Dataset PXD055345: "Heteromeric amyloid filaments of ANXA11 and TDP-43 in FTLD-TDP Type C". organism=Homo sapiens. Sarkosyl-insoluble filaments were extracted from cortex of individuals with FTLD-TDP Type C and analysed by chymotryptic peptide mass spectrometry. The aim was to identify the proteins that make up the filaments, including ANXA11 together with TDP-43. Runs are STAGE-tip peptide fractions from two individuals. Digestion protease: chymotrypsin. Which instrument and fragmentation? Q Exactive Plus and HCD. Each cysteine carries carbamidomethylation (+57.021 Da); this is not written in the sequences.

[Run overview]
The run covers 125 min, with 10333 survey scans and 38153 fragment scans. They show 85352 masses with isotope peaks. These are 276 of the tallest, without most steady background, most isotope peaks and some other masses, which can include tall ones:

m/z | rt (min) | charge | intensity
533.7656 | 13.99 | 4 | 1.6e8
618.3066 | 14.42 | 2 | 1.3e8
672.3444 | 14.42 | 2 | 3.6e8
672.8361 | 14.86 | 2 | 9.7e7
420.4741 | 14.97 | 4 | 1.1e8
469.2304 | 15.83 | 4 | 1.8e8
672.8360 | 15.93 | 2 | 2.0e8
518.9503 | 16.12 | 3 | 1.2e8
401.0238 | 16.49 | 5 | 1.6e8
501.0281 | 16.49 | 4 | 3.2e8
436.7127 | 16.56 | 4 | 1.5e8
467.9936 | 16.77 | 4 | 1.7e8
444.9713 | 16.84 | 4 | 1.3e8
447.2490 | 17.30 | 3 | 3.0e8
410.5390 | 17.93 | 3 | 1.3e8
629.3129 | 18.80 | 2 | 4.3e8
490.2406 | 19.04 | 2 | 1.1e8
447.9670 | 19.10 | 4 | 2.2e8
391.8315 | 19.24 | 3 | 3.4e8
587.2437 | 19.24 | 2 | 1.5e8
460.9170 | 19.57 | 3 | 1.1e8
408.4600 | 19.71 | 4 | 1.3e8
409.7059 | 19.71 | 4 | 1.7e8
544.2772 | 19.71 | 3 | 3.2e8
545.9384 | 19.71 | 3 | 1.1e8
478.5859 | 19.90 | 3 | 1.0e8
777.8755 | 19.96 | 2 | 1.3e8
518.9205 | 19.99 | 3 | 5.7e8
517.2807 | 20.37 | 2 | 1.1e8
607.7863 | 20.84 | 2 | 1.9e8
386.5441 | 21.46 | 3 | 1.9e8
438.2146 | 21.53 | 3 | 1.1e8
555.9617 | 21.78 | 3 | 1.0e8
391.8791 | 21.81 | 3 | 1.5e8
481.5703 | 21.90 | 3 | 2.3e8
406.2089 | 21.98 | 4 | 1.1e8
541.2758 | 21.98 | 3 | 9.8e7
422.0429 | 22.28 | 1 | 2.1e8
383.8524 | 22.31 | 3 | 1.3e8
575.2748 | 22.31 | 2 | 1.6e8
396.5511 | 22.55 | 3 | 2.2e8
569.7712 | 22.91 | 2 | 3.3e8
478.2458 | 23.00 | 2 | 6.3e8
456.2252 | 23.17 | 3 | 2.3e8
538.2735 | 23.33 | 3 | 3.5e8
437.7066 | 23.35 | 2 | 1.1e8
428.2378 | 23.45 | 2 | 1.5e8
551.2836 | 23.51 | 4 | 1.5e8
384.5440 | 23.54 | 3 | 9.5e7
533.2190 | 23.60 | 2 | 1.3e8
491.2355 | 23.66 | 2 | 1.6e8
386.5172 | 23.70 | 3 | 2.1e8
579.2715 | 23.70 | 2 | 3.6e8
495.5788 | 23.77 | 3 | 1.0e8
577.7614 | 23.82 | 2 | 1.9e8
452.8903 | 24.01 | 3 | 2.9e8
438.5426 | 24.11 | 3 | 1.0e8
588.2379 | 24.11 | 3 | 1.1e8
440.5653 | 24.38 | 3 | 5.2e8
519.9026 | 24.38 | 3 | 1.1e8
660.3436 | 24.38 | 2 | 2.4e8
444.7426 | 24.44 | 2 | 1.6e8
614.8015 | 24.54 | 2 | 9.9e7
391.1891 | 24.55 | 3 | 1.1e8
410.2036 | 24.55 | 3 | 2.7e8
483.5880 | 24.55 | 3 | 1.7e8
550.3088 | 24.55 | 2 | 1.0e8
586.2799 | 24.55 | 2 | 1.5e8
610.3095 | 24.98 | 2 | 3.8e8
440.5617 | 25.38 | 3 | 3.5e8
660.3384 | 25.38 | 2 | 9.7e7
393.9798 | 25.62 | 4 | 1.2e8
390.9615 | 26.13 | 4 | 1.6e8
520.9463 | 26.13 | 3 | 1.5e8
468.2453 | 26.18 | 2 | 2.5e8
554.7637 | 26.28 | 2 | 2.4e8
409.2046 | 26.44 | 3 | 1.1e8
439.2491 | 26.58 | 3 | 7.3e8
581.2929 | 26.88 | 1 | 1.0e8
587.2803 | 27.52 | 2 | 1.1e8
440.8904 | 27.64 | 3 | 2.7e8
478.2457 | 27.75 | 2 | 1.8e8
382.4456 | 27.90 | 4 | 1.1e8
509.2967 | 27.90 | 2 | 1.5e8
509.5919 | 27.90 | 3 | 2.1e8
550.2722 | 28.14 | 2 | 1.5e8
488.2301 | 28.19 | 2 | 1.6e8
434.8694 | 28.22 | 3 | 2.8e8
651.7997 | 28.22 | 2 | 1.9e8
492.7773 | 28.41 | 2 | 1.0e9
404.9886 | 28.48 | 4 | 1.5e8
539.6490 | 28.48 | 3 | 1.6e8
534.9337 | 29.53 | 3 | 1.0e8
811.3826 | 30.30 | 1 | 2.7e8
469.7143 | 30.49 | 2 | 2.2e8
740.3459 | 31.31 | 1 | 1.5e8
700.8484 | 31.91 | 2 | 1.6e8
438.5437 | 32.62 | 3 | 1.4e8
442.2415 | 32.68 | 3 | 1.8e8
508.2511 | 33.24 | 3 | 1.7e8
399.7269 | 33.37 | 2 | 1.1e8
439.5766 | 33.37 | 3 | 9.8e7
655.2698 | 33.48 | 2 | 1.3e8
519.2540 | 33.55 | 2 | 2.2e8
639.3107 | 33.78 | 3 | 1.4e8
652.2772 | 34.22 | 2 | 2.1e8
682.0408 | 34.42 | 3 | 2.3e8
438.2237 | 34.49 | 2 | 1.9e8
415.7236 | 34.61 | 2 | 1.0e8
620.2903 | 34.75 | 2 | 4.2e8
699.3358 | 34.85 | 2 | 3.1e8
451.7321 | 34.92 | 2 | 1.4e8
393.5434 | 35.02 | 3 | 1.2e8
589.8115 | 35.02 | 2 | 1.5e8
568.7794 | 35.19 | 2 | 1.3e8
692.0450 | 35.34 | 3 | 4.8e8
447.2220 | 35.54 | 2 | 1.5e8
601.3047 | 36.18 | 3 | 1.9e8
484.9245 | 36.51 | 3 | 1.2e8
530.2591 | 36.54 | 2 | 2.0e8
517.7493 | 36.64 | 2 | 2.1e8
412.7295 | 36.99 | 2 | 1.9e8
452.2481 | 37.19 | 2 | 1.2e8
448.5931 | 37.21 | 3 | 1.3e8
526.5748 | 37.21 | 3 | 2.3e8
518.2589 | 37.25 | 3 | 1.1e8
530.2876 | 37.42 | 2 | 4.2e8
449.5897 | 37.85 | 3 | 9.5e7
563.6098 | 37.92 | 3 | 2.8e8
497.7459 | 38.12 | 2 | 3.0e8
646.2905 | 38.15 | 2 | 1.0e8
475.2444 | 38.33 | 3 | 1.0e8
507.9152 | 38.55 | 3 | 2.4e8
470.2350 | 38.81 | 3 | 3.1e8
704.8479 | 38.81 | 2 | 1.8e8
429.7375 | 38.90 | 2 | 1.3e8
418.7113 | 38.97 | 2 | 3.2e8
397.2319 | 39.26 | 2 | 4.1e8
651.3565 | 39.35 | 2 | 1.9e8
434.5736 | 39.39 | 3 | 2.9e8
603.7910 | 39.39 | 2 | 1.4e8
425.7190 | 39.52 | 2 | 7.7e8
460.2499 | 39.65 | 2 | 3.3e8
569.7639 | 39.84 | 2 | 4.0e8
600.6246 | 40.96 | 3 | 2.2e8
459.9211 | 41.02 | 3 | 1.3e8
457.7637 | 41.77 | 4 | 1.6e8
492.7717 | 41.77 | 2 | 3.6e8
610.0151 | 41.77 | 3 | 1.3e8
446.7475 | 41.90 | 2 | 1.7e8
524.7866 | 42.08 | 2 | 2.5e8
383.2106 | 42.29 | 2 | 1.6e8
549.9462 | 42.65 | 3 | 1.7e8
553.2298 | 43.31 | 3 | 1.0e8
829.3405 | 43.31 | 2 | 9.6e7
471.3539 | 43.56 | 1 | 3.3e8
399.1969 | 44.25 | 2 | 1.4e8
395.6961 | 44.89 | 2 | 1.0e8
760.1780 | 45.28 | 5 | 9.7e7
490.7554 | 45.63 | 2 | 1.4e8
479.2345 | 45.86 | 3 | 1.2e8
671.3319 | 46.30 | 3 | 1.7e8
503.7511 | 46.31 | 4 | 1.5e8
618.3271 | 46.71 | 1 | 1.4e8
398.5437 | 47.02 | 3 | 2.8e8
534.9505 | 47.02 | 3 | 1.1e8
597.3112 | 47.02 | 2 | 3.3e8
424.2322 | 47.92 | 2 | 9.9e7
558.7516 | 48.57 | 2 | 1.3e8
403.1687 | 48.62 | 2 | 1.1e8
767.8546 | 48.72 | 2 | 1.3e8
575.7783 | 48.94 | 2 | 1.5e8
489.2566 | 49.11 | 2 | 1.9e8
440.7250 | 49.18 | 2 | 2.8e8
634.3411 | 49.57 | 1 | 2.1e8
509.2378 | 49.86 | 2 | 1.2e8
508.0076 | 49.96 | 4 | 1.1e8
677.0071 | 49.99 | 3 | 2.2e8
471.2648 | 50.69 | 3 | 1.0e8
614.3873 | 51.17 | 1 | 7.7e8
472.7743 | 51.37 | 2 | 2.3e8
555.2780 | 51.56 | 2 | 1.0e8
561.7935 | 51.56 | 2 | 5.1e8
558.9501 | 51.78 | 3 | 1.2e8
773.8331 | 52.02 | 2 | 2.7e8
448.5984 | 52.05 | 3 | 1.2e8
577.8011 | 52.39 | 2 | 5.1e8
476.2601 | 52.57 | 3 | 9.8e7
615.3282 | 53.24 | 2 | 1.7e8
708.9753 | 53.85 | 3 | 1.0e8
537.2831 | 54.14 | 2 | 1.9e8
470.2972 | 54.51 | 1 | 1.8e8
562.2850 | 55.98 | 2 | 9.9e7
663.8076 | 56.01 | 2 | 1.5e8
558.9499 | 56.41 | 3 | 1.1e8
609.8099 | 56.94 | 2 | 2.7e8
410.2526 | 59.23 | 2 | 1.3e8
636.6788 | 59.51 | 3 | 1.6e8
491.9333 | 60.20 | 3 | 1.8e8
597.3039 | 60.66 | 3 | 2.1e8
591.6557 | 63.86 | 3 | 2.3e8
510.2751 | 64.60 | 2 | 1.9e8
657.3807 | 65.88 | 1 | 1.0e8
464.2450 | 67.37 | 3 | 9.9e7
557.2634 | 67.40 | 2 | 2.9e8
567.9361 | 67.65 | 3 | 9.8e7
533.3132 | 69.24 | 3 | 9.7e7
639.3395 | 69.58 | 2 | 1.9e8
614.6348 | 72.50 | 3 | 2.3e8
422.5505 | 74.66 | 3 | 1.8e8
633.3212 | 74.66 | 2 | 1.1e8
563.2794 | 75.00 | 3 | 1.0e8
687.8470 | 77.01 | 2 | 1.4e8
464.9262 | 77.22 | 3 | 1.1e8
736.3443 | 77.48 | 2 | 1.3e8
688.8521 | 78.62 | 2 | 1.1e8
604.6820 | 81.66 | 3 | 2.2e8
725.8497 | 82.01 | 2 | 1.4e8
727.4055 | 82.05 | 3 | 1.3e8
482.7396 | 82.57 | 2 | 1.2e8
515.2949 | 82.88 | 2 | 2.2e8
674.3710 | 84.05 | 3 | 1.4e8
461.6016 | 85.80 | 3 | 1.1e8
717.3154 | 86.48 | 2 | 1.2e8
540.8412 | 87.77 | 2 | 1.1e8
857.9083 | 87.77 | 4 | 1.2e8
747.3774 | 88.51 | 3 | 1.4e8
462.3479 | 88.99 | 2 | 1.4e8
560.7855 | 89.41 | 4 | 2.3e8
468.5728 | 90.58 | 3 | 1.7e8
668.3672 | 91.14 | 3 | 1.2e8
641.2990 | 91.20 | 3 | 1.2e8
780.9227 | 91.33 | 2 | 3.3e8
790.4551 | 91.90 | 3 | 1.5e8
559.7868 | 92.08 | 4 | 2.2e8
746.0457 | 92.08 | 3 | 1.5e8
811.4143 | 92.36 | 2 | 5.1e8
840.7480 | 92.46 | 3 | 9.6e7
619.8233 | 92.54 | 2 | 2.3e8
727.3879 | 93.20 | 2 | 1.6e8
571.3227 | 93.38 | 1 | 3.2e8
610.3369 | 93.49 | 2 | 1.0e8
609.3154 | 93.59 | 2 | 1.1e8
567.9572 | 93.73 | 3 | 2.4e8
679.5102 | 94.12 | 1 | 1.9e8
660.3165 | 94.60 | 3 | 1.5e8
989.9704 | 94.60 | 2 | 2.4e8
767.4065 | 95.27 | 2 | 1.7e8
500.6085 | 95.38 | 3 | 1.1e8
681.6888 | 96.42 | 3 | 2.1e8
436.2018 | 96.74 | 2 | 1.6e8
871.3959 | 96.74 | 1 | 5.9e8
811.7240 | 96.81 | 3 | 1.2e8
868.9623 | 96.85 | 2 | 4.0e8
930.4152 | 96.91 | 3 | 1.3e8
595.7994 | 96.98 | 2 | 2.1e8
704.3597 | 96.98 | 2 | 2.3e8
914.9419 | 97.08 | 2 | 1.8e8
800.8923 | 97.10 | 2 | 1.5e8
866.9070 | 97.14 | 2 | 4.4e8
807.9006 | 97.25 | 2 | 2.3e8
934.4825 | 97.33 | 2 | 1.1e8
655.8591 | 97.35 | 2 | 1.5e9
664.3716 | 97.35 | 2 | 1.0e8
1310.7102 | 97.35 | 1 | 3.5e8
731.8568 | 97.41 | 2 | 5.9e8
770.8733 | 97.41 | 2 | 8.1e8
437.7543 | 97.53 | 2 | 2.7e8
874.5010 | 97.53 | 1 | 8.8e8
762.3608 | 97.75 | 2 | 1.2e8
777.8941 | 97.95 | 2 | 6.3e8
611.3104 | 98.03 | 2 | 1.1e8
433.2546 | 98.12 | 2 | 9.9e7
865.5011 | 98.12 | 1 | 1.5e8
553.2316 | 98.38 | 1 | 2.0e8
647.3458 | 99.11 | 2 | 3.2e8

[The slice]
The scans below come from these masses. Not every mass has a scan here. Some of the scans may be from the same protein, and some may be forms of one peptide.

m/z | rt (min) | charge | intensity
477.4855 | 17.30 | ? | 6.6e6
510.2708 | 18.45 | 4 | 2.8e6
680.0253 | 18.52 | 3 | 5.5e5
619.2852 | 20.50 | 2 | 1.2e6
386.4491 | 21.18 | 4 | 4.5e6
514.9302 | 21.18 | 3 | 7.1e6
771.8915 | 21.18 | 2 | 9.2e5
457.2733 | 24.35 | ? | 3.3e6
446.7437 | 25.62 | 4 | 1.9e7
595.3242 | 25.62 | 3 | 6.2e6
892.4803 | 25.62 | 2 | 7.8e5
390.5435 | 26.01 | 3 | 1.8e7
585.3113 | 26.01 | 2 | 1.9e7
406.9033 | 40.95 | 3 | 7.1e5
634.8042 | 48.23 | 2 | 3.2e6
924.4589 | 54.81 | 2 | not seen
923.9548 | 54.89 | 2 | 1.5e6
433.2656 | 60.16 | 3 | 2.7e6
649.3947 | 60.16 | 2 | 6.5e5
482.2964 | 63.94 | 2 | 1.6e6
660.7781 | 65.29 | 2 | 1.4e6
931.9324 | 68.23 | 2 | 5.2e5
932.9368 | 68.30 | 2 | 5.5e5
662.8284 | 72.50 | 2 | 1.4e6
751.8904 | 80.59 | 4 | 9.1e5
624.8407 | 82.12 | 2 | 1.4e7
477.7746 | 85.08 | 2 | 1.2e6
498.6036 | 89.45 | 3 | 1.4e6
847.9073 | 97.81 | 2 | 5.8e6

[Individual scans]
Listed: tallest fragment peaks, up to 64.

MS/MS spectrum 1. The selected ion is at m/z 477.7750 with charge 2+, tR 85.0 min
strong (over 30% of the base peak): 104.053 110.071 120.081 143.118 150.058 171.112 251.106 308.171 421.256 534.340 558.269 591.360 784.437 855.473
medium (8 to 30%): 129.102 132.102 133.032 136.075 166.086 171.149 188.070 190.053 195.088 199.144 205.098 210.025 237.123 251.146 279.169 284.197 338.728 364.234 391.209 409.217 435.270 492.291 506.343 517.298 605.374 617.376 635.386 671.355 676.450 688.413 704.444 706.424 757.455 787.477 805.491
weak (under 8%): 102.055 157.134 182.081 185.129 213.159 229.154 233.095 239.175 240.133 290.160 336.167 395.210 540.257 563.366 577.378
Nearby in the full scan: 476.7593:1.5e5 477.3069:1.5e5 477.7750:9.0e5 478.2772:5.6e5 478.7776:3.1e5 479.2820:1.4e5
Sequence: VALIHGITM (0.99)
What each peak is: 104.053 Imm-M, 110.071 Imm-H, 143.118 a2, 150.058 y1, 157.134 AL-CO internal, 171.112 b2, 185.129 AL internal, 195.088 HG internal, 233.095 y2-H2O, 251.106 y2, 284.197 b3, 308.171 IHG internal, 364.234 LIH internal, 409.217 HGIT internal, 421.256 LIHG internal, 435.270 ALIH internal, 506.343 a5, 534.340 b5, 540.257 y5-H2O, 558.269 y5, 563.366 a6, 591.360 b6, 671.355 y6, 676.450 a7, 704.444 b7, 784.437 y7, 787.477 b8-H2O, 805.491 b8, 855.473 y8

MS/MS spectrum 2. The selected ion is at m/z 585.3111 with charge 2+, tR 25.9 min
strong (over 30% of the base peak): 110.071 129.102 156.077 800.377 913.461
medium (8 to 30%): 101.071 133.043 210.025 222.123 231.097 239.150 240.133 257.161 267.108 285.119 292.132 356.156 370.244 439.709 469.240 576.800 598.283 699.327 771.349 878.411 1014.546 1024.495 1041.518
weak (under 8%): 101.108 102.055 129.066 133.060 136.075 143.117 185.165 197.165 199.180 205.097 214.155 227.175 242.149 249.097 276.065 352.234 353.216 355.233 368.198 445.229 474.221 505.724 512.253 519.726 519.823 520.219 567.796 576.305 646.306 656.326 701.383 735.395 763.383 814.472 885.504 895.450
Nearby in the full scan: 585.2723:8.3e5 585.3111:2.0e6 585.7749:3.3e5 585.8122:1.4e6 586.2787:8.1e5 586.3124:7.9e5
Sequence: KQITTELAEH (0.99)
What each peak is: 101.071 Imm-Q, 101.108 a1, 102.055 Imm-E, 110.071 Imm-H, 156.077 y1, 214.155 QI-CO internal, 231.097 TE internal, 239.150 b2-H2O, 240.133 b2-NH3, 242.149 QI internal, 257.161 b2, 267.108 y2-H2O, 285.119 y2, 352.234 b3-H2O, 353.216 b3-NH3, 356.156 y3, 370.244 b3, 445.229 ITTE internal, 469.240 y4, 576.305 parent-H2O++, 576.800 parent-NH3++, 598.283 y5, 699.327 y6, 701.383 b6, 800.377 y7, 814.472 b7, 885.504 b8, 895.450 y8-H2O, 913.461 y8, 1014.546 b9, 1024.495 y9-NH3, 1041.518 y9

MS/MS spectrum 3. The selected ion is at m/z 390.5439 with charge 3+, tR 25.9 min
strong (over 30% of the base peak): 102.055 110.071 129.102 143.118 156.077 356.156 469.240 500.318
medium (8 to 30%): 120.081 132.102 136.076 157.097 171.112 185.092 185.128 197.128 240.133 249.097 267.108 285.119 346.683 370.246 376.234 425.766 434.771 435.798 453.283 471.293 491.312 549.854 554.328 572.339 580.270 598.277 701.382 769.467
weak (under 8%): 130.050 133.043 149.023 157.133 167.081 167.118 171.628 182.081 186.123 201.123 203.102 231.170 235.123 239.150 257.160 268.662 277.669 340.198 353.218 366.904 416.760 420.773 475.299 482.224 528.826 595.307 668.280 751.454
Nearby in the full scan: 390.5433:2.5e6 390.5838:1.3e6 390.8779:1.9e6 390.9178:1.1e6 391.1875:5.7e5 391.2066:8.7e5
Same neutral mass as scan 2, at another charge and at about the same time. Shared peaks include scan 2's b2, b3, b6, y1, y2, y3, y4 and y5.
Sequence: KQITTELAEH (0.99)
What each peak is: 102.055 Imm-E, 110.071 Imm-H, 120.081 b2-H2O++, 156.077 y1, 157.133 LA-CO internal, 185.092 TT-H2O internal, 185.128 LA internal, 203.102 TT internal, 235.123 y4++, 239.150 b2-H2O, 240.133 b2-NH3, 257.160 b2, 267.108 y2-H2O, 277.669 b5-H2O++, 285.119 y2, 353.218 b3-NH3, 356.156 y3, 370.246 b3, 453.283 b4-H2O, 469.240 y4, 471.293 b4, 554.328 b5-H2O, 572.339 b5, 580.270 y5-H2O, 598.277 y5, 701.382 b6

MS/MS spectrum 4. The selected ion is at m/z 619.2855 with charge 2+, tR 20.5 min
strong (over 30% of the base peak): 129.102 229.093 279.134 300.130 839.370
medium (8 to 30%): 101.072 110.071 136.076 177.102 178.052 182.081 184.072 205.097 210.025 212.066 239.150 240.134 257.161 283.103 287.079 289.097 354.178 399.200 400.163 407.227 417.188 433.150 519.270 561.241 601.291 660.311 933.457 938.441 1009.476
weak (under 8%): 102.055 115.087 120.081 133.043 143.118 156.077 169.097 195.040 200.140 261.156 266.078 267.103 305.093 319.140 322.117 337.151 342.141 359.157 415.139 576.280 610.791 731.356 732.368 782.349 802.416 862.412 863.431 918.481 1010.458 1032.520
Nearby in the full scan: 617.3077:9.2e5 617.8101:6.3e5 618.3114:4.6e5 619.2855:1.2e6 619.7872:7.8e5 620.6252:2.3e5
Sequence: NNAVGSCQKPY (0.99)
What each peak is: 101.072 Imm-Q, 133.043 Imm-C(cam), 136.076 Imm-Y, 182.081 y1, 212.066 b2-NH3, 229.093 b2, 257.161 QK internal, 279.134 y2, 283.103 b3-NH3, 287.079 GSC-H2O internal, 289.097 CQ internal, 300.130 b3, 305.093 GSC internal, 399.200 b4, 407.227 y3, 417.188 CQK internal, 433.150 GSCQ internal, 782.349 y6, 839.370 y7, 938.441 y8, 1009.476 y9

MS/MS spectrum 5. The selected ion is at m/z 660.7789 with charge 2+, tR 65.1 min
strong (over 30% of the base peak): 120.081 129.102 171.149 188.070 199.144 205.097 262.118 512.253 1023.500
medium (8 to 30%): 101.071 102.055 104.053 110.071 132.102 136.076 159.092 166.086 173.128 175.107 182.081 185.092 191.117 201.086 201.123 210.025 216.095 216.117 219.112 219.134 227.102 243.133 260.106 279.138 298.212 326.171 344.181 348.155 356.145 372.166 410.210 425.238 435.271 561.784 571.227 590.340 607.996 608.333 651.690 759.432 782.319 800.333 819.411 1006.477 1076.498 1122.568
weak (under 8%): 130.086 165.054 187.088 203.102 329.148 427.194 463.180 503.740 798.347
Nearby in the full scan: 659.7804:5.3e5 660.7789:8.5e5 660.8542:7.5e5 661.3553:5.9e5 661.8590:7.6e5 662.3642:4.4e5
Sequence: QTQSPEEMQGW (0.90)
What each peak is: 101.071 a1, 102.055 Imm-E, 104.053 Imm-M, 159.092 Imm-W, 187.088 y1-H2O, 205.097 y1, 262.118 y2, 372.166 y3-H2O, 427.194 b4-H2O, 782.319 b7-H2O, 800.333 b7
Likely interfering peptide: VVVPKLNHNDW, 2+, precursor 660.86. Ions: 199.144 b2, 298.212 b3, 571.227 y4, 1023.500 y8, 1122.568 y9

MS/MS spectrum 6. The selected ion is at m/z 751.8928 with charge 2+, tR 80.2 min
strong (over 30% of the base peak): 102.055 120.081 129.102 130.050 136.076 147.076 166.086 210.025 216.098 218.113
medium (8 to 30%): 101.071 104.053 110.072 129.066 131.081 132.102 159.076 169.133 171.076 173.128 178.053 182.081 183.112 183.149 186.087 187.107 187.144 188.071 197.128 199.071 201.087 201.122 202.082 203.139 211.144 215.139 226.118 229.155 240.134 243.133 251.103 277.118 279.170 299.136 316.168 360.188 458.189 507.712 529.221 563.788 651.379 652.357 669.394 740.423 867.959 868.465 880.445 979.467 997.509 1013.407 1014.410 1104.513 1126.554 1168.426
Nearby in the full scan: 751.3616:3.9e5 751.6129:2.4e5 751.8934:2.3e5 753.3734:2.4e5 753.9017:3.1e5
Sequence: unidentified

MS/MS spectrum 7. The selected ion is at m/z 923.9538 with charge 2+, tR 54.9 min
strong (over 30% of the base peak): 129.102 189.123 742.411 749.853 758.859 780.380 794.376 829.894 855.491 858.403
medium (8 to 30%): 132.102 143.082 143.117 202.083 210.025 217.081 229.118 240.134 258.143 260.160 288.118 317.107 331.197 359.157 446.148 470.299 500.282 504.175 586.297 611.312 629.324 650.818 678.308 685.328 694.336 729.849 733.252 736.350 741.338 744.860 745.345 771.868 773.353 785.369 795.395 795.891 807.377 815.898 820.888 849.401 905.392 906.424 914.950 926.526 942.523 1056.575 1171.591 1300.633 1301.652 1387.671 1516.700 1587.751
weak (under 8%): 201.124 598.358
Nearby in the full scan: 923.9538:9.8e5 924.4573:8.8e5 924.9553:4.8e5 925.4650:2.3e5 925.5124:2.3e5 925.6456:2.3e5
Sequence: KEGGKELLSNDESEAAGL (0.99)
What each peak is: 132.102 y1, 143.082 AA internal, 189.123 y2, 201.124 LS internal, 202.083 SN internal, 217.081 ES internal, 240.134 b2-H2O, 258.143 b2, 260.160 y3, 288.118 SEA internal, 317.107 SND internal, 331.197 y4, 359.157 SEAA internal, 446.148 SNDE internal, 500.282 b5, 586.297 b11++, 611.312 b6-H2O, 629.324 b6, 650.818 b12++, 685.328 b13-H2O++, 694.336 b13++, 729.849 y14-NH3++, 742.411 b7, 749.853 b14-H2O++, 758.859 b14++, 785.369 b15-H2O++, 794.376 b15++, 820.888 b16-H2O++, 829.894 b16++, 849.401 b17-H2O++, 855.491 b8, 858.403 b17++, 914.950 parent-H2O++, 942.523 b9, 1056.575 b10, 1171.591 b11, 1300.633 b12, 1387.671 b13, 1516.700 b14, 1587.751 b15

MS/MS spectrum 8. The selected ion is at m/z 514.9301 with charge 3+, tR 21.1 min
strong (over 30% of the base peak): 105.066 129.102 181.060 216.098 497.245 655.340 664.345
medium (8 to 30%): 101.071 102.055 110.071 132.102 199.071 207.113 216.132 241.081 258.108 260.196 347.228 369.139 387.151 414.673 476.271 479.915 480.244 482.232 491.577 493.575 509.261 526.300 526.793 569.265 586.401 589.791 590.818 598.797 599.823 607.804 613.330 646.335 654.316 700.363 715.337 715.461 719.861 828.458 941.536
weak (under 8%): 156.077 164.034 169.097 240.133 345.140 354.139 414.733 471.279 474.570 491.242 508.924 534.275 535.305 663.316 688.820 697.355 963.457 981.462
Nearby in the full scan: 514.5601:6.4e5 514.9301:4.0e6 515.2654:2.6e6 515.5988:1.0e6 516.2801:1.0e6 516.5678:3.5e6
Sequence: SQEEQLKSHESKL (0.99)
What each peak is: 101.071 Imm-Q, 102.055 Imm-E, 110.071 Imm-H, 132.102 y1, 199.071 b2-NH3, 216.098 b2, 216.132 KS internal, 258.108 QE internal, 260.196 y2, 345.140 b3, 347.228 y3, 354.139 SHE internal, 369.139 QEE-H2O internal, 387.151 QEE internal, 414.733 y7++, 471.279 y8++, 476.271 y4, 482.232 KSHE internal, 508.924 parent-H2O+++, 509.261 parent-NH3+++, 526.300 y9-H2O++, 526.793 y9-NH3++, 535.305 y9++, 590.818 y10-H2O++, 599.823 y10++, 613.330 y5, 655.340 y11-H2O++, 664.345 y11++, 700.363 y6, 719.861 y12-NH3++, 828.458 y7, 941.536 y8

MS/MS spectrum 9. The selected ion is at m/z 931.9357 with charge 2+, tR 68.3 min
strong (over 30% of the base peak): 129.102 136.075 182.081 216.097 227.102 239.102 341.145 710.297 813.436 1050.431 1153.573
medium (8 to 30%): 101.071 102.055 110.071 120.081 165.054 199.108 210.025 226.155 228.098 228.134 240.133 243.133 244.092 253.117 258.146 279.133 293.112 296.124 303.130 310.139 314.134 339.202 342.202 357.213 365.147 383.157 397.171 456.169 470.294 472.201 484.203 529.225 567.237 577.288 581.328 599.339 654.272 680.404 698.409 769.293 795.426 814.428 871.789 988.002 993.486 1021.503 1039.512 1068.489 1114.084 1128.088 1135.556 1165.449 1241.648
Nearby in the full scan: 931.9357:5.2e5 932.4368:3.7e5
Sequence: EKVLEVDPENPESSAGY (0.99)
What each peak is: 102.055 a1, 136.075 Imm-Y, 182.081 y1, 199.108 PE-CO internal, 216.097 SAG internal, 227.102 PE internal, 239.102 y2, 240.133 b2-H2O, 243.133 LE internal, 244.092 EN internal, 258.146 b2, 296.124 PES-H2O internal, 303.130 SSAG internal, 310.139 y3, 314.134 PES internal, 339.202 b3-H2O, 341.145 PEN internal, 342.202 VLE internal, 357.213 b3, 397.171 y4, 456.169 DPEN internal, 470.294 b4, 472.201 PESSA internal, 484.203 y5, 529.225 PESSAG internal, 567.237 PENPE internal, 577.288 b10++, 581.328 b5-H2O, 599.339 b5, 654.272 PENPES internal, 680.404 b6-H2O, 698.409 b6, 710.297 y7, 795.426 b7-H2O, 813.436 b7, 1021.503 b9-H2O, 1050.431 y10, 1135.556 b10-H2O, 1153.573 b10, 1165.449 y11

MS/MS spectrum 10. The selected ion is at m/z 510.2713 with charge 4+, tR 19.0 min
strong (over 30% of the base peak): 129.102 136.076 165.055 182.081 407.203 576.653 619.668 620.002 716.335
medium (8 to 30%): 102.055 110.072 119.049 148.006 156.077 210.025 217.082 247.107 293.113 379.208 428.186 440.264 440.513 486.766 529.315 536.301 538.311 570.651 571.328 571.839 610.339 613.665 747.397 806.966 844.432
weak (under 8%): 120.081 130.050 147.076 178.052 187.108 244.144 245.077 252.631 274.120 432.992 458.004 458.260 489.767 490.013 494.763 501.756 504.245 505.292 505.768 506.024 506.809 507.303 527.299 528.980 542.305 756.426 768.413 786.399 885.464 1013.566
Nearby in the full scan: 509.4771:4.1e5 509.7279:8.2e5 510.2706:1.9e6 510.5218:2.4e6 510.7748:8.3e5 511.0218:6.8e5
Sequence: RSYPPDKKVKAKDVDEY (0.99)
What each peak is: 102.055 Imm-E, 136.076 Imm-Y, 182.081 y1, 217.082 DE-CO internal, 244.144 b2, 245.077 DE internal, 252.631 b4++, 293.113 y2-H2O, 379.208 a3, 407.203 b3, 486.766 b8++, 505.292 b13+++, 505.768 parent-H2O++++, 506.024 parent-H2O++++ M+1, 527.299 b9-H2O++, 536.301 b9++, 538.311 b14+++, 576.653 b15+++, 619.668 b16+++, 620.002 b16+++ M+1, 716.335 b6, 806.966 b14++, 844.432 b7

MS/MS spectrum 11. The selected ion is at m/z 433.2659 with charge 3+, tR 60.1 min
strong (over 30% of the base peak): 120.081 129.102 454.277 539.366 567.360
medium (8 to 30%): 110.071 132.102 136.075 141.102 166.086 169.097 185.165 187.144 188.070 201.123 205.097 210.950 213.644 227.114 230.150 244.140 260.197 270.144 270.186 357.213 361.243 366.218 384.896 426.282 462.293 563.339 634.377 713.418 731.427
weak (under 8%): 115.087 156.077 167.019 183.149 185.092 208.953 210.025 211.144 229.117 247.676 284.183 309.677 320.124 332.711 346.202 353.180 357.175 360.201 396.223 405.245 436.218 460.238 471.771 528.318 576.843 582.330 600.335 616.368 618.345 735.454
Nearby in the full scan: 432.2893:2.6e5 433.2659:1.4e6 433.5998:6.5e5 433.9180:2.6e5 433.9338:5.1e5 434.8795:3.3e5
Sequence: SRPLLPATTTKL (0.99)
What each peak is: 132.102 y1, 141.102 PA-CO internal, 169.097 PA internal, 183.149 PL-CO internal, 211.144 PL internal, 227.114 b2-NH3, 230.150 TK internal, 244.140 b2, 260.197 y2, 270.144 PAT internal, 284.183 b5++, 332.711 b6++, 357.213 y7-H2O++, 361.243 y3, 366.218 y7++, 426.282 a4, 454.277 b4, 462.293 y4, 539.366 a5, 563.339 y5, 567.360 b5, 600.335 PATTTK internal, 616.368 y6-H2O, 634.377 y6, 713.418 y7-H2O, 731.427 y7, 735.454 b7

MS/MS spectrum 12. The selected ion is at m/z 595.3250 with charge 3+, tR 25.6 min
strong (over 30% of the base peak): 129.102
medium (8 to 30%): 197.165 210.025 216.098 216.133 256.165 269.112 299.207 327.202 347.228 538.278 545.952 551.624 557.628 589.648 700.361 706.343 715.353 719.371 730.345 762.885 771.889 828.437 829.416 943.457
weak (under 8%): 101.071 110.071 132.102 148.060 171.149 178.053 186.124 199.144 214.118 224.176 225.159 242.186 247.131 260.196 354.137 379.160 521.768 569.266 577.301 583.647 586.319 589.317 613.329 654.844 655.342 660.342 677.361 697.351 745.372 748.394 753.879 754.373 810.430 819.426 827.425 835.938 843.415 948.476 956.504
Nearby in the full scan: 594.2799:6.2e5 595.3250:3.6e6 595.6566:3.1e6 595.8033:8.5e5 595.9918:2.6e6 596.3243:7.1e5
Against scan 8, the neutral mass is about 241.18 Da heavier. The peaks in common include that scan's y1, y2, y3, y5 and y6. Shifted by that mass: that scan's b3 to 586.319 (b5 here).
Sequence: KLSQEEQLKSHESKL (0.99)
What each peak is: 101.071 Imm-Q, 110.071 Imm-H, 132.102 y1, 224.176 b2-H2O, 225.159 b2-NH3, 242.186 b2, 260.196 y2, 347.228 y3, 586.319 b5, 589.317 parent-H2O+++, 589.648 parent-NH3+++, 613.329 y5, 654.844 b11++, 655.342 y11-H2O++, 697.351 b6-H2O, 700.361 y6, 719.371 b12++, 753.879 b13-H2O++, 754.373 b13-NH3++, 762.885 b13++, 771.889 y13++, 819.426 y14-H2O++, 828.437 y14++, 843.415 b7, 956.504 b8

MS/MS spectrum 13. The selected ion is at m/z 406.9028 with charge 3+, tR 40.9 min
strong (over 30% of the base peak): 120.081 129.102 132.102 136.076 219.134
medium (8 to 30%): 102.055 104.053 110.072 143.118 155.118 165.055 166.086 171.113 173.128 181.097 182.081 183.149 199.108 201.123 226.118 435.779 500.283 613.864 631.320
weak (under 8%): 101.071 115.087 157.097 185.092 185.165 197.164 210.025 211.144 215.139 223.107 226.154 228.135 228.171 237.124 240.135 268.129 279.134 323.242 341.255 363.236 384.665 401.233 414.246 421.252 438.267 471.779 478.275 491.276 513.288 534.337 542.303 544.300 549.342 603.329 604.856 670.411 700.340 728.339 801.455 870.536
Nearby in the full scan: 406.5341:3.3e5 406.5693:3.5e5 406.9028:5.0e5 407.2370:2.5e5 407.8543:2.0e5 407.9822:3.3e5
Sequence: KVINKMSPTSL isolated at M+1 (0.99)
What each peak is: 104.053 Imm-M, 132.102 y1, 201.123 y2-H2O, 211.144 b2-NH3, 219.134 y2, 228.171 b2, 323.242 b3-H2O, 341.255 b3, 401.233 b7++, 438.267 b4-NH3, 491.276 b9-H2O++, 500.283 b9++

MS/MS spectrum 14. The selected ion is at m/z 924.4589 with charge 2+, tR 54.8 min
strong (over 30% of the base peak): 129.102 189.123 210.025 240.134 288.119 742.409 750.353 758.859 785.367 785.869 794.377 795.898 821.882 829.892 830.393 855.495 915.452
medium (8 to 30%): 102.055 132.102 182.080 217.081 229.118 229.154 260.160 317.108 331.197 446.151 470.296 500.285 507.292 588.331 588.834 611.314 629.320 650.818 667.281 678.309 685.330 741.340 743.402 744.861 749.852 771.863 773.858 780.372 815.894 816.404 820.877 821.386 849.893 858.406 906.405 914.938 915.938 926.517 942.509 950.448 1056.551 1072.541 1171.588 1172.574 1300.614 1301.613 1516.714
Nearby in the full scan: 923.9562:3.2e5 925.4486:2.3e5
Sequence: KEGGKELLSNDESEAAGL isolated at M+1 (0.99)
What each peak is: 102.055 Imm-E, 132.102 y1, 189.123 y2, 217.081 ES internal, 240.134 b2-H2O, 260.160 y3, 288.119 SEA internal, 317.108 SND internal, 331.197 y4, 446.151 SNDE internal, 500.285 b5, 611.314 b6-H2O, 629.320 b6, 650.818 b12++, 685.330 b13-H2O++, 742.409 b7, 749.852 b14-H2O++, 750.353 b14-NH3++, 758.859 b14++, 785.367 b15-H2O++, 785.869 b15-NH3++, 794.377 b15++, 820.877 b16-H2O++, 821.386 b16-NH3++, 821.882 b16-NH3++ M+1, 829.892 b16++, 830.393 b16++ M+1, 849.893 b17-NH3++, 855.495 b8, 858.406 b17++, 914.938 parent-H2O++, 915.452 parent-NH3++, 942.509 b9, 1056.551 b10, 1171.588 b11, 1300.614 b12, 1301.613 b12 M+1, 1516.714 b14

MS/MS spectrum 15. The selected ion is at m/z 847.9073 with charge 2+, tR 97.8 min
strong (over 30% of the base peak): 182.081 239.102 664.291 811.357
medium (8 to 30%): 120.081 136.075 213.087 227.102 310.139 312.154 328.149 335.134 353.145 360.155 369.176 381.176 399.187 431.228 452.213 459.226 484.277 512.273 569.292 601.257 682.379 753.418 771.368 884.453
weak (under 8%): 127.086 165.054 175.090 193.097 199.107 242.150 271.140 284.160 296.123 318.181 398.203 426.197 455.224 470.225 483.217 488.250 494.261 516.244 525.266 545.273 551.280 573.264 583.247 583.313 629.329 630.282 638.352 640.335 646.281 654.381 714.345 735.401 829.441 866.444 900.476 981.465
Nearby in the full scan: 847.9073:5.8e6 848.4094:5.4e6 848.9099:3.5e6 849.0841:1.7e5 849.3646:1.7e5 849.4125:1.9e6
Sequence: AMPETAIGLFPDVGGGY (0.99)
What each peak is: 120.081 Imm-F, 136.075 Imm-Y, 175.090 a2, 182.081 y1, 199.107 PE-CO internal, 213.087 PD internal, 227.102 PE internal, 239.102 y2, 242.150 AIG internal, 271.140 VGGG internal, 296.123 y3, 310.139 PET-H2O internal, 312.154 PDV internal, 318.181 GLF internal, 328.149 PET internal, 335.134 y4-H2O, 353.145 y4, 360.155 FPD internal, 369.176 PDVG internal, 399.187 PETA internal, 426.197 PDVGG internal, 452.213 y5, 459.226 FPDV internal, 483.217 PDVGGG internal, 512.273 PETAI internal, 569.292 PETAIG internal, 583.247 b6-H2O, 646.281 y7-H2O, 664.291 y7, 714.345 b7, 771.368 b8, 811.357 y8, 866.444 b9-H2O, 884.453 b9, 981.465 y10

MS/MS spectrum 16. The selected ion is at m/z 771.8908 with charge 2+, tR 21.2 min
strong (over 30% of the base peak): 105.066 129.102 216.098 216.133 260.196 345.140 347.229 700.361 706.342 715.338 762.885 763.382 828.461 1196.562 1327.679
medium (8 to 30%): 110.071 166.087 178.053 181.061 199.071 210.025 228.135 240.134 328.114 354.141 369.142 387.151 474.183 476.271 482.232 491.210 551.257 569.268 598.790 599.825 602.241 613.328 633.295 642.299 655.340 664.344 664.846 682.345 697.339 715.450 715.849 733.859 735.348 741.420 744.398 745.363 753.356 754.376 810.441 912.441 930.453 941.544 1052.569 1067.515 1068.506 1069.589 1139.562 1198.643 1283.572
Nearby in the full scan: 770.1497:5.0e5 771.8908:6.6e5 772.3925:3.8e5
The same neutral mass as scan 8, in a different charge state and at about the same time. Shared peaks include that scan's y3, y4, y5, y6, y7, y8, y10++ and y11++.
Sequence: SQEEQLKSHESKL (0.99)
What each peak is: 110.071 Imm-H, 199.071 b2-NH3, 216.098 b2, 216.133 KS internal, 260.196 y2, 328.114 b3-NH3, 345.140 b3, 347.229 y3, 354.141 SHE internal, 369.142 QEE-H2O internal, 387.151 QEE internal, 474.183 b4, 476.271 y4, 482.232 KSHE internal, 599.825 y10++, 602.241 b5, 613.328 y5, 633.295 b11-H2O++, 642.299 b11++, 655.340 y11-H2O++, 664.344 y11++, 664.846 y11++ M+1, 682.345 y6-H2O, 697.339 b12-H2O++, 700.361 y6, 706.342 b12++, 762.885 parent-H2O++, 763.382 parent-NH3++, 810.441 y7-H2O, 828.461 y7, 912.441 b8-H2O, 930.453 b8, 941.544 y8, 1052.569 y9-NH3, 1067.515 b9, 1069.589 y9, 1196.562 b10, 1198.643 y10, 1283.572 b11, 1327.679 y11

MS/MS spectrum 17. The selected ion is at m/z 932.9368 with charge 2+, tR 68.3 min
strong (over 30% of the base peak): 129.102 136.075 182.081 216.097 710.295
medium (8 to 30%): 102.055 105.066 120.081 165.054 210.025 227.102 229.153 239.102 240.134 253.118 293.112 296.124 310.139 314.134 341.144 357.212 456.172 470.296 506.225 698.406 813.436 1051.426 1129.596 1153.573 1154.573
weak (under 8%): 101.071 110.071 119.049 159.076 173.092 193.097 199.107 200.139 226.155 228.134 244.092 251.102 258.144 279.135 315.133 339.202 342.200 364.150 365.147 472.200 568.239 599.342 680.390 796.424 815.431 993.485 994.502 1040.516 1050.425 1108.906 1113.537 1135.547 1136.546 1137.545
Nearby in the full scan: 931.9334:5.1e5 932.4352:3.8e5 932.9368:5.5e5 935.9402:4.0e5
Sequence: EKVLEVDPENPESSAGY isolated at M+2 (0.98)
What each peak is: 102.055 a1, 136.075 Imm-Y, 159.076 SA internal, 182.081 y1, 199.107 PE-CO internal, 216.097 SAG internal, 227.102 PE internal, 239.102 y2, 240.134 b2-H2O, 244.092 EN internal, 258.144 b2, 296.124 PES-H2O internal, 310.139 y3, 314.134 PES internal, 339.202 b3-H2O, 341.144 PEN internal, 342.200 VLE internal, 357.212 b3, 456.172 DPEN internal, 470.296 b4, 472.200 PESSA internal, 599.342 b5, 680.390 b6-H2O, 698.406 b6, 710.295 y7, 813.436 b7, 1050.425 y10, 1051.426 y10 M+1, 1136.546 b10-NH3, 1137.545 b10-NH3 M+1, 1153.573 b10, 1154.573 b10 M+1

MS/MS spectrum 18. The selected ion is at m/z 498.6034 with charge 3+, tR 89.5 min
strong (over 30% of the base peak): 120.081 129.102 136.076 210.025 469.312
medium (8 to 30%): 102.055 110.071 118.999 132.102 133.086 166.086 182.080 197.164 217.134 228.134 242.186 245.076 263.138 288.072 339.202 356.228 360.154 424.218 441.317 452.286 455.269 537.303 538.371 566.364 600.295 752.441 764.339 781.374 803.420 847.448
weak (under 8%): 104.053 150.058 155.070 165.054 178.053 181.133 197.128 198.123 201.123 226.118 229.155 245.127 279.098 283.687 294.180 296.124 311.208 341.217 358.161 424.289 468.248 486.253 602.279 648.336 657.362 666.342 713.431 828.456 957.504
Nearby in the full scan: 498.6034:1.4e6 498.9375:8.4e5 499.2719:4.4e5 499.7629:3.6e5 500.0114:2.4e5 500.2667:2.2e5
Sequence: KINIPFDELKNY (0.99)
What each peak is: 102.055 Imm-E, 120.081 Imm-F, 136.076 Imm-Y, 182.080 y1, 217.134 PF-CO internal, 228.134 IN internal, 242.186 b2, 245.076 DE internal, 245.127 PF internal, 279.098 y2-NH3, 283.687 b5++, 296.124 y2, 339.202 b3-NH3, 341.217 INI internal, 356.228 b3, 358.161 DEL internal, 360.154 PFD internal, 424.218 y3, 441.317 a4, 452.286 b4-NH3, 469.312 b4, 486.253 DELK internal, 537.303 y4, 538.371 a5, 566.364 b5, 602.279 PFDEL internal, 648.336 y5-H2O, 666.342 y5, 713.431 b6, 764.339 y6-NH3, 781.374 y6, 828.456 b7, 957.504 b8

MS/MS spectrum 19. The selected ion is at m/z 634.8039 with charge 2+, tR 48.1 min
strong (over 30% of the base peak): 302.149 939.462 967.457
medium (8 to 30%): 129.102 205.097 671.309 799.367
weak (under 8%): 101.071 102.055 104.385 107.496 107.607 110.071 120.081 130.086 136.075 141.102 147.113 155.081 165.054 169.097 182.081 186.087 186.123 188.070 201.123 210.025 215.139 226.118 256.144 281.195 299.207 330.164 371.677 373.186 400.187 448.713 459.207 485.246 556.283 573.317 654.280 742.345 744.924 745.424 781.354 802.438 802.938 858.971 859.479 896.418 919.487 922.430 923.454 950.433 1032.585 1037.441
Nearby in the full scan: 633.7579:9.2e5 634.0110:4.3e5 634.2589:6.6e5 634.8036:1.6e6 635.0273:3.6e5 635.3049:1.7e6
Sequence: RAQEADAGPAPW (0.99)
What each peak is: 101.071 Imm-Q, 102.055 Imm-E, 141.102 PA-CO internal, 155.081 GP internal, 169.097 PA internal, 205.097 y1, 226.118 AGP internal, 302.149 y2, 371.677 b7++, 373.186 y3, 400.187 b8++, 448.713 b9++, 485.246 b4, 556.283 b5, 654.280 b6-NH3, 671.309 b6, 742.345 b7, 781.354 b8-H2O, 799.367 b8, 896.418 b9, 939.462 a10, 950.433 b10-NH3, 967.457 b10

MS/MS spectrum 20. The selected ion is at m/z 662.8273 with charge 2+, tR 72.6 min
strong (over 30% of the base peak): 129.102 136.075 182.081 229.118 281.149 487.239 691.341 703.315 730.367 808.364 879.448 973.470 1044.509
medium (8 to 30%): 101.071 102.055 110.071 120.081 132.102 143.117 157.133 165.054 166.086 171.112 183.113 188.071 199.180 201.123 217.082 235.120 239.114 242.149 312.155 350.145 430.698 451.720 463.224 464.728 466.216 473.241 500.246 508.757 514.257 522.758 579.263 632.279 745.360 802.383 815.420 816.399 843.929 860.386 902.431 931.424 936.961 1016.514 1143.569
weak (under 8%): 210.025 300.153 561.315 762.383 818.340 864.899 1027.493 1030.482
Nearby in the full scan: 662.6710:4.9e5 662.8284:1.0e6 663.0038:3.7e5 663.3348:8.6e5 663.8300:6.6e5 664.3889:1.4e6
Sequence: LDIPHDPNAAVY (0.95)
What each peak is: 110.071 Imm-H, 136.075 Imm-Y, 182.081 y1, 201.123 a2, 229.118 b2, 242.149 AAV internal, 281.149 y2, 350.145 PHD internal, 451.720 b8++, 487.239 b9++, 522.758 b10++, 632.279 PHDPNA internal, 691.341 b6, 902.431 b8, 973.470 b9, 1016.514 a10, 1044.509 b10, 1143.569 b11

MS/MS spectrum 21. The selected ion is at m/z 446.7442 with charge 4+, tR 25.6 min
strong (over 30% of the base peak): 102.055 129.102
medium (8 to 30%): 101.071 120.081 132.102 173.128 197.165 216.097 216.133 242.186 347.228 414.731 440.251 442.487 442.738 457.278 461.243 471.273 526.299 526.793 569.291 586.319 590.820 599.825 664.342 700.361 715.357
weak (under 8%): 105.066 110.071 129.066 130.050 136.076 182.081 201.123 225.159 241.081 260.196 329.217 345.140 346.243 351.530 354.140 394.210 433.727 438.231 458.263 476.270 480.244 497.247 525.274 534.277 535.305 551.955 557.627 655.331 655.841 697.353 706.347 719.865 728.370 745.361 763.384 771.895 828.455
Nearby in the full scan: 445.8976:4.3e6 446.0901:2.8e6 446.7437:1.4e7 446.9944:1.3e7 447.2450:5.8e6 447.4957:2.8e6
Same neutral mass as scan 12, in a different charge state and at about the same time. Shared peaks include scan 12's b2, b5, y1, y2, y3, y6 and y13++.
Sequence: KLSQEEQLKSHESKL (0.99)
What each peak is: 101.071 Imm-Q, 102.055 Imm-E, 110.071 Imm-H, 132.102 y1, 173.128 LS-CO internal, 201.123 LS internal, 216.097 SQ internal, 216.133 KS internal, 225.159 b2-NH3, 242.186 b2, 260.196 y2, 329.217 b3, 345.140 SQE internal, 347.228 y3, 354.140 SHE internal, 414.731 y7++, 440.251 b4-NH3, 442.487 parent-NH3++++, 442.738 parent-NH3++++ M+1, 457.278 b4, 458.263 y4-H2O, 471.273 y8++, 476.270 y4, 526.299 y9-H2O++, 526.793 y9-NH3++, 535.305 y9++, 569.291 b5-NH3, 586.319 b5, 590.820 y10-H2O++, 599.825 y10++, 664.342 y11++, 697.353 b6-H2O, 700.361 y6, 715.357 b6, 719.865 y12-NH3++, 728.370 y12++, 771.895 y13++, 828.455 y7

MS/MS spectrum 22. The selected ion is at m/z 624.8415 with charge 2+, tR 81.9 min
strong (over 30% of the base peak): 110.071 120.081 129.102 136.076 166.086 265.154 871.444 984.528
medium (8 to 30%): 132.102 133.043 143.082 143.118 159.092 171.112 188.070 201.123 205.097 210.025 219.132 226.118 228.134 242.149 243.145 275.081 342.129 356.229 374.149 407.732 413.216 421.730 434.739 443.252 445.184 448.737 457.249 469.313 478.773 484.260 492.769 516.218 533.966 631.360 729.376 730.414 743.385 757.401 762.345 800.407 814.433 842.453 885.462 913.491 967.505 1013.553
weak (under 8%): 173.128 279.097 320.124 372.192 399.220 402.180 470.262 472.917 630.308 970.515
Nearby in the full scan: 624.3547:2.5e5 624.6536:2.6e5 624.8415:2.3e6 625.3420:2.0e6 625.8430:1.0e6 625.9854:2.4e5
Sequence: INKINCVAAVF (0.99)
What each peak is: 120.081 Imm-F, 133.043 Imm-C(cam), 143.082 AA internal, 143.118 VA-CO internal, 166.086 y1, 171.112 VA internal, 228.134 b2, 242.149 VAA internal, 243.145 NK internal, 265.154 y2, 275.081 NC internal, 356.229 b3, 372.192 b6++, 374.149 NCV internal, 402.180 CVAA internal, 413.216 b7-NH3++, 421.730 b7++, 445.184 NCVA internal, 448.737 b8-NH3++, 457.249 b8++, 469.313 b4, 484.260 b9-NH3++, 492.769 b9++, 743.385 b6, 842.453 b7, 913.491 b8, 967.505 b9-NH3, 984.528 b9

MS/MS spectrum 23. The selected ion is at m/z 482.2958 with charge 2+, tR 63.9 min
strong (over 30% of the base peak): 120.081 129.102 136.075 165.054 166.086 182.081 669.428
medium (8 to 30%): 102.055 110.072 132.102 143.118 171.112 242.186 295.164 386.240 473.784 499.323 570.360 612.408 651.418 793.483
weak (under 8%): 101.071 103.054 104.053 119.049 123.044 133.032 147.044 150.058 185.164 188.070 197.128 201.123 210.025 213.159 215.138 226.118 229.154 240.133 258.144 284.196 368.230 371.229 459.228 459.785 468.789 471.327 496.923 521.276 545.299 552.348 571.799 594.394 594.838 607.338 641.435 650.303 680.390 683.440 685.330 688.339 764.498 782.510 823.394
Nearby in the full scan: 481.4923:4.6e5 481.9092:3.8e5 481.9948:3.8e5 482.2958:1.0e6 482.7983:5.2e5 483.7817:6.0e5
Sequence: AVLKGTVLY (0.99)
What each peak is: 136.075 Imm-Y, 143.118 a2, 171.112 b2, 182.081 y1, 185.164 VL-CO internal, 201.123 TV internal, 213.159 VL internal, 240.133 GTV-H2O internal, 242.186 LK internal, 258.144 GTV internal, 284.196 b3, 295.164 y2, 371.229 GTVL internal, 386.240 KGTV internal, 473.784 parent-NH3++, 552.348 b6-H2O, 570.360 b6, 641.435 a7, 651.418 b7-H2O, 669.428 b7, 680.390 y6, 764.498 b8-H2O, 782.510 b8, 793.483 y7

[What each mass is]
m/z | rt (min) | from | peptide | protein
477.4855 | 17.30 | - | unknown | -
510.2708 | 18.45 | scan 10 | RSYPPDKKVKAKDVDEY | PSD3
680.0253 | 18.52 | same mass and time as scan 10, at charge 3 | RSYPPDKKVKAKDVDEY | PSD3
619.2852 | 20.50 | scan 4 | NNAVGSCQKPY | HIBCH
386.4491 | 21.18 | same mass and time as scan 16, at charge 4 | SQEEQLKSHESKL | PSD3
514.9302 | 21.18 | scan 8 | SQEEQLKSHESKL | PSD3
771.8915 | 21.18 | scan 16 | SQEEQLKSHESKL | PSD3
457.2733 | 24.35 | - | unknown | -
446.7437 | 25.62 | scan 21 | KLSQEEQLKSHESKL | PSD3
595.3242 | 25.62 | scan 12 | KLSQEEQLKSHESKL | PSD3
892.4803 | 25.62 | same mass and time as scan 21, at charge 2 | KLSQEEQLKSHESKL | PSD3
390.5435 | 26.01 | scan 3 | KQITTELAEH | PSD3
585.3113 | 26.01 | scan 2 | KQITTELAEH | PSD3
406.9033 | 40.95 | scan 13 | KVINKMSPTSL isolated at M+1 | HIBCH
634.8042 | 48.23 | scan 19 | RAQEADAGPAPW | RAB11FIP5
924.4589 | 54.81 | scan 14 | KEGGKELLSNDESEAAGL isolated at M+1 | PSD3
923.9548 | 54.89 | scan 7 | KEGGKELLSNDESEAAGL | PSD3
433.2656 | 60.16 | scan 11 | SRPLLPATTTKL | PSD3
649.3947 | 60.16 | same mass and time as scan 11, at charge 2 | SRPLLPATTTKL | PSD3
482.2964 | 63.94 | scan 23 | AVLKGTVLY | PSD3
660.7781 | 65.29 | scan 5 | QTQSPEEMQGW | PSD3
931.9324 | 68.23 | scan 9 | EKVLEVDPENPESSAGY | IFIT1
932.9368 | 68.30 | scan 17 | EKVLEVDPENPESSAGY isolated at M+2 | IFIT1
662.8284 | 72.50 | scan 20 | LDIPHDPNAAVY | PSD3
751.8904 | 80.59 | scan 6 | unknown | -
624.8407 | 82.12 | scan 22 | INKINCVAAVF | PSD3
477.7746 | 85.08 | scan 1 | VALIHGITM | HIBCH
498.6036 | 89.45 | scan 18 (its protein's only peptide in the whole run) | KINIPFDELKNY | ALG11 (rests on one peptide)
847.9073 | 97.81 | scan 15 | AMPETAIGLFPDVGGGY | HIBCH

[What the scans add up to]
- Scans 1, 4, 13 and 15: 4 peptides of 3-hydroxyisobutyryl-CoA hydrolase, mitochondrial (HIBCH, Q6NVY1). These scans cover residues 125-144, 166-182 and 297-307 of its 386 residues.
- Scans 2, 3, 5, 7, 8, 10, 11, 12, 14, 16, 20, 21, 22 and 23: 10 peptides of PH and SEC7 domain-containing protein 3 (PSD3, Q9NYI0). These scans cover residues 776-787, 817-825, 879-900, 916-967 and 989-1006 of its 1048 residues.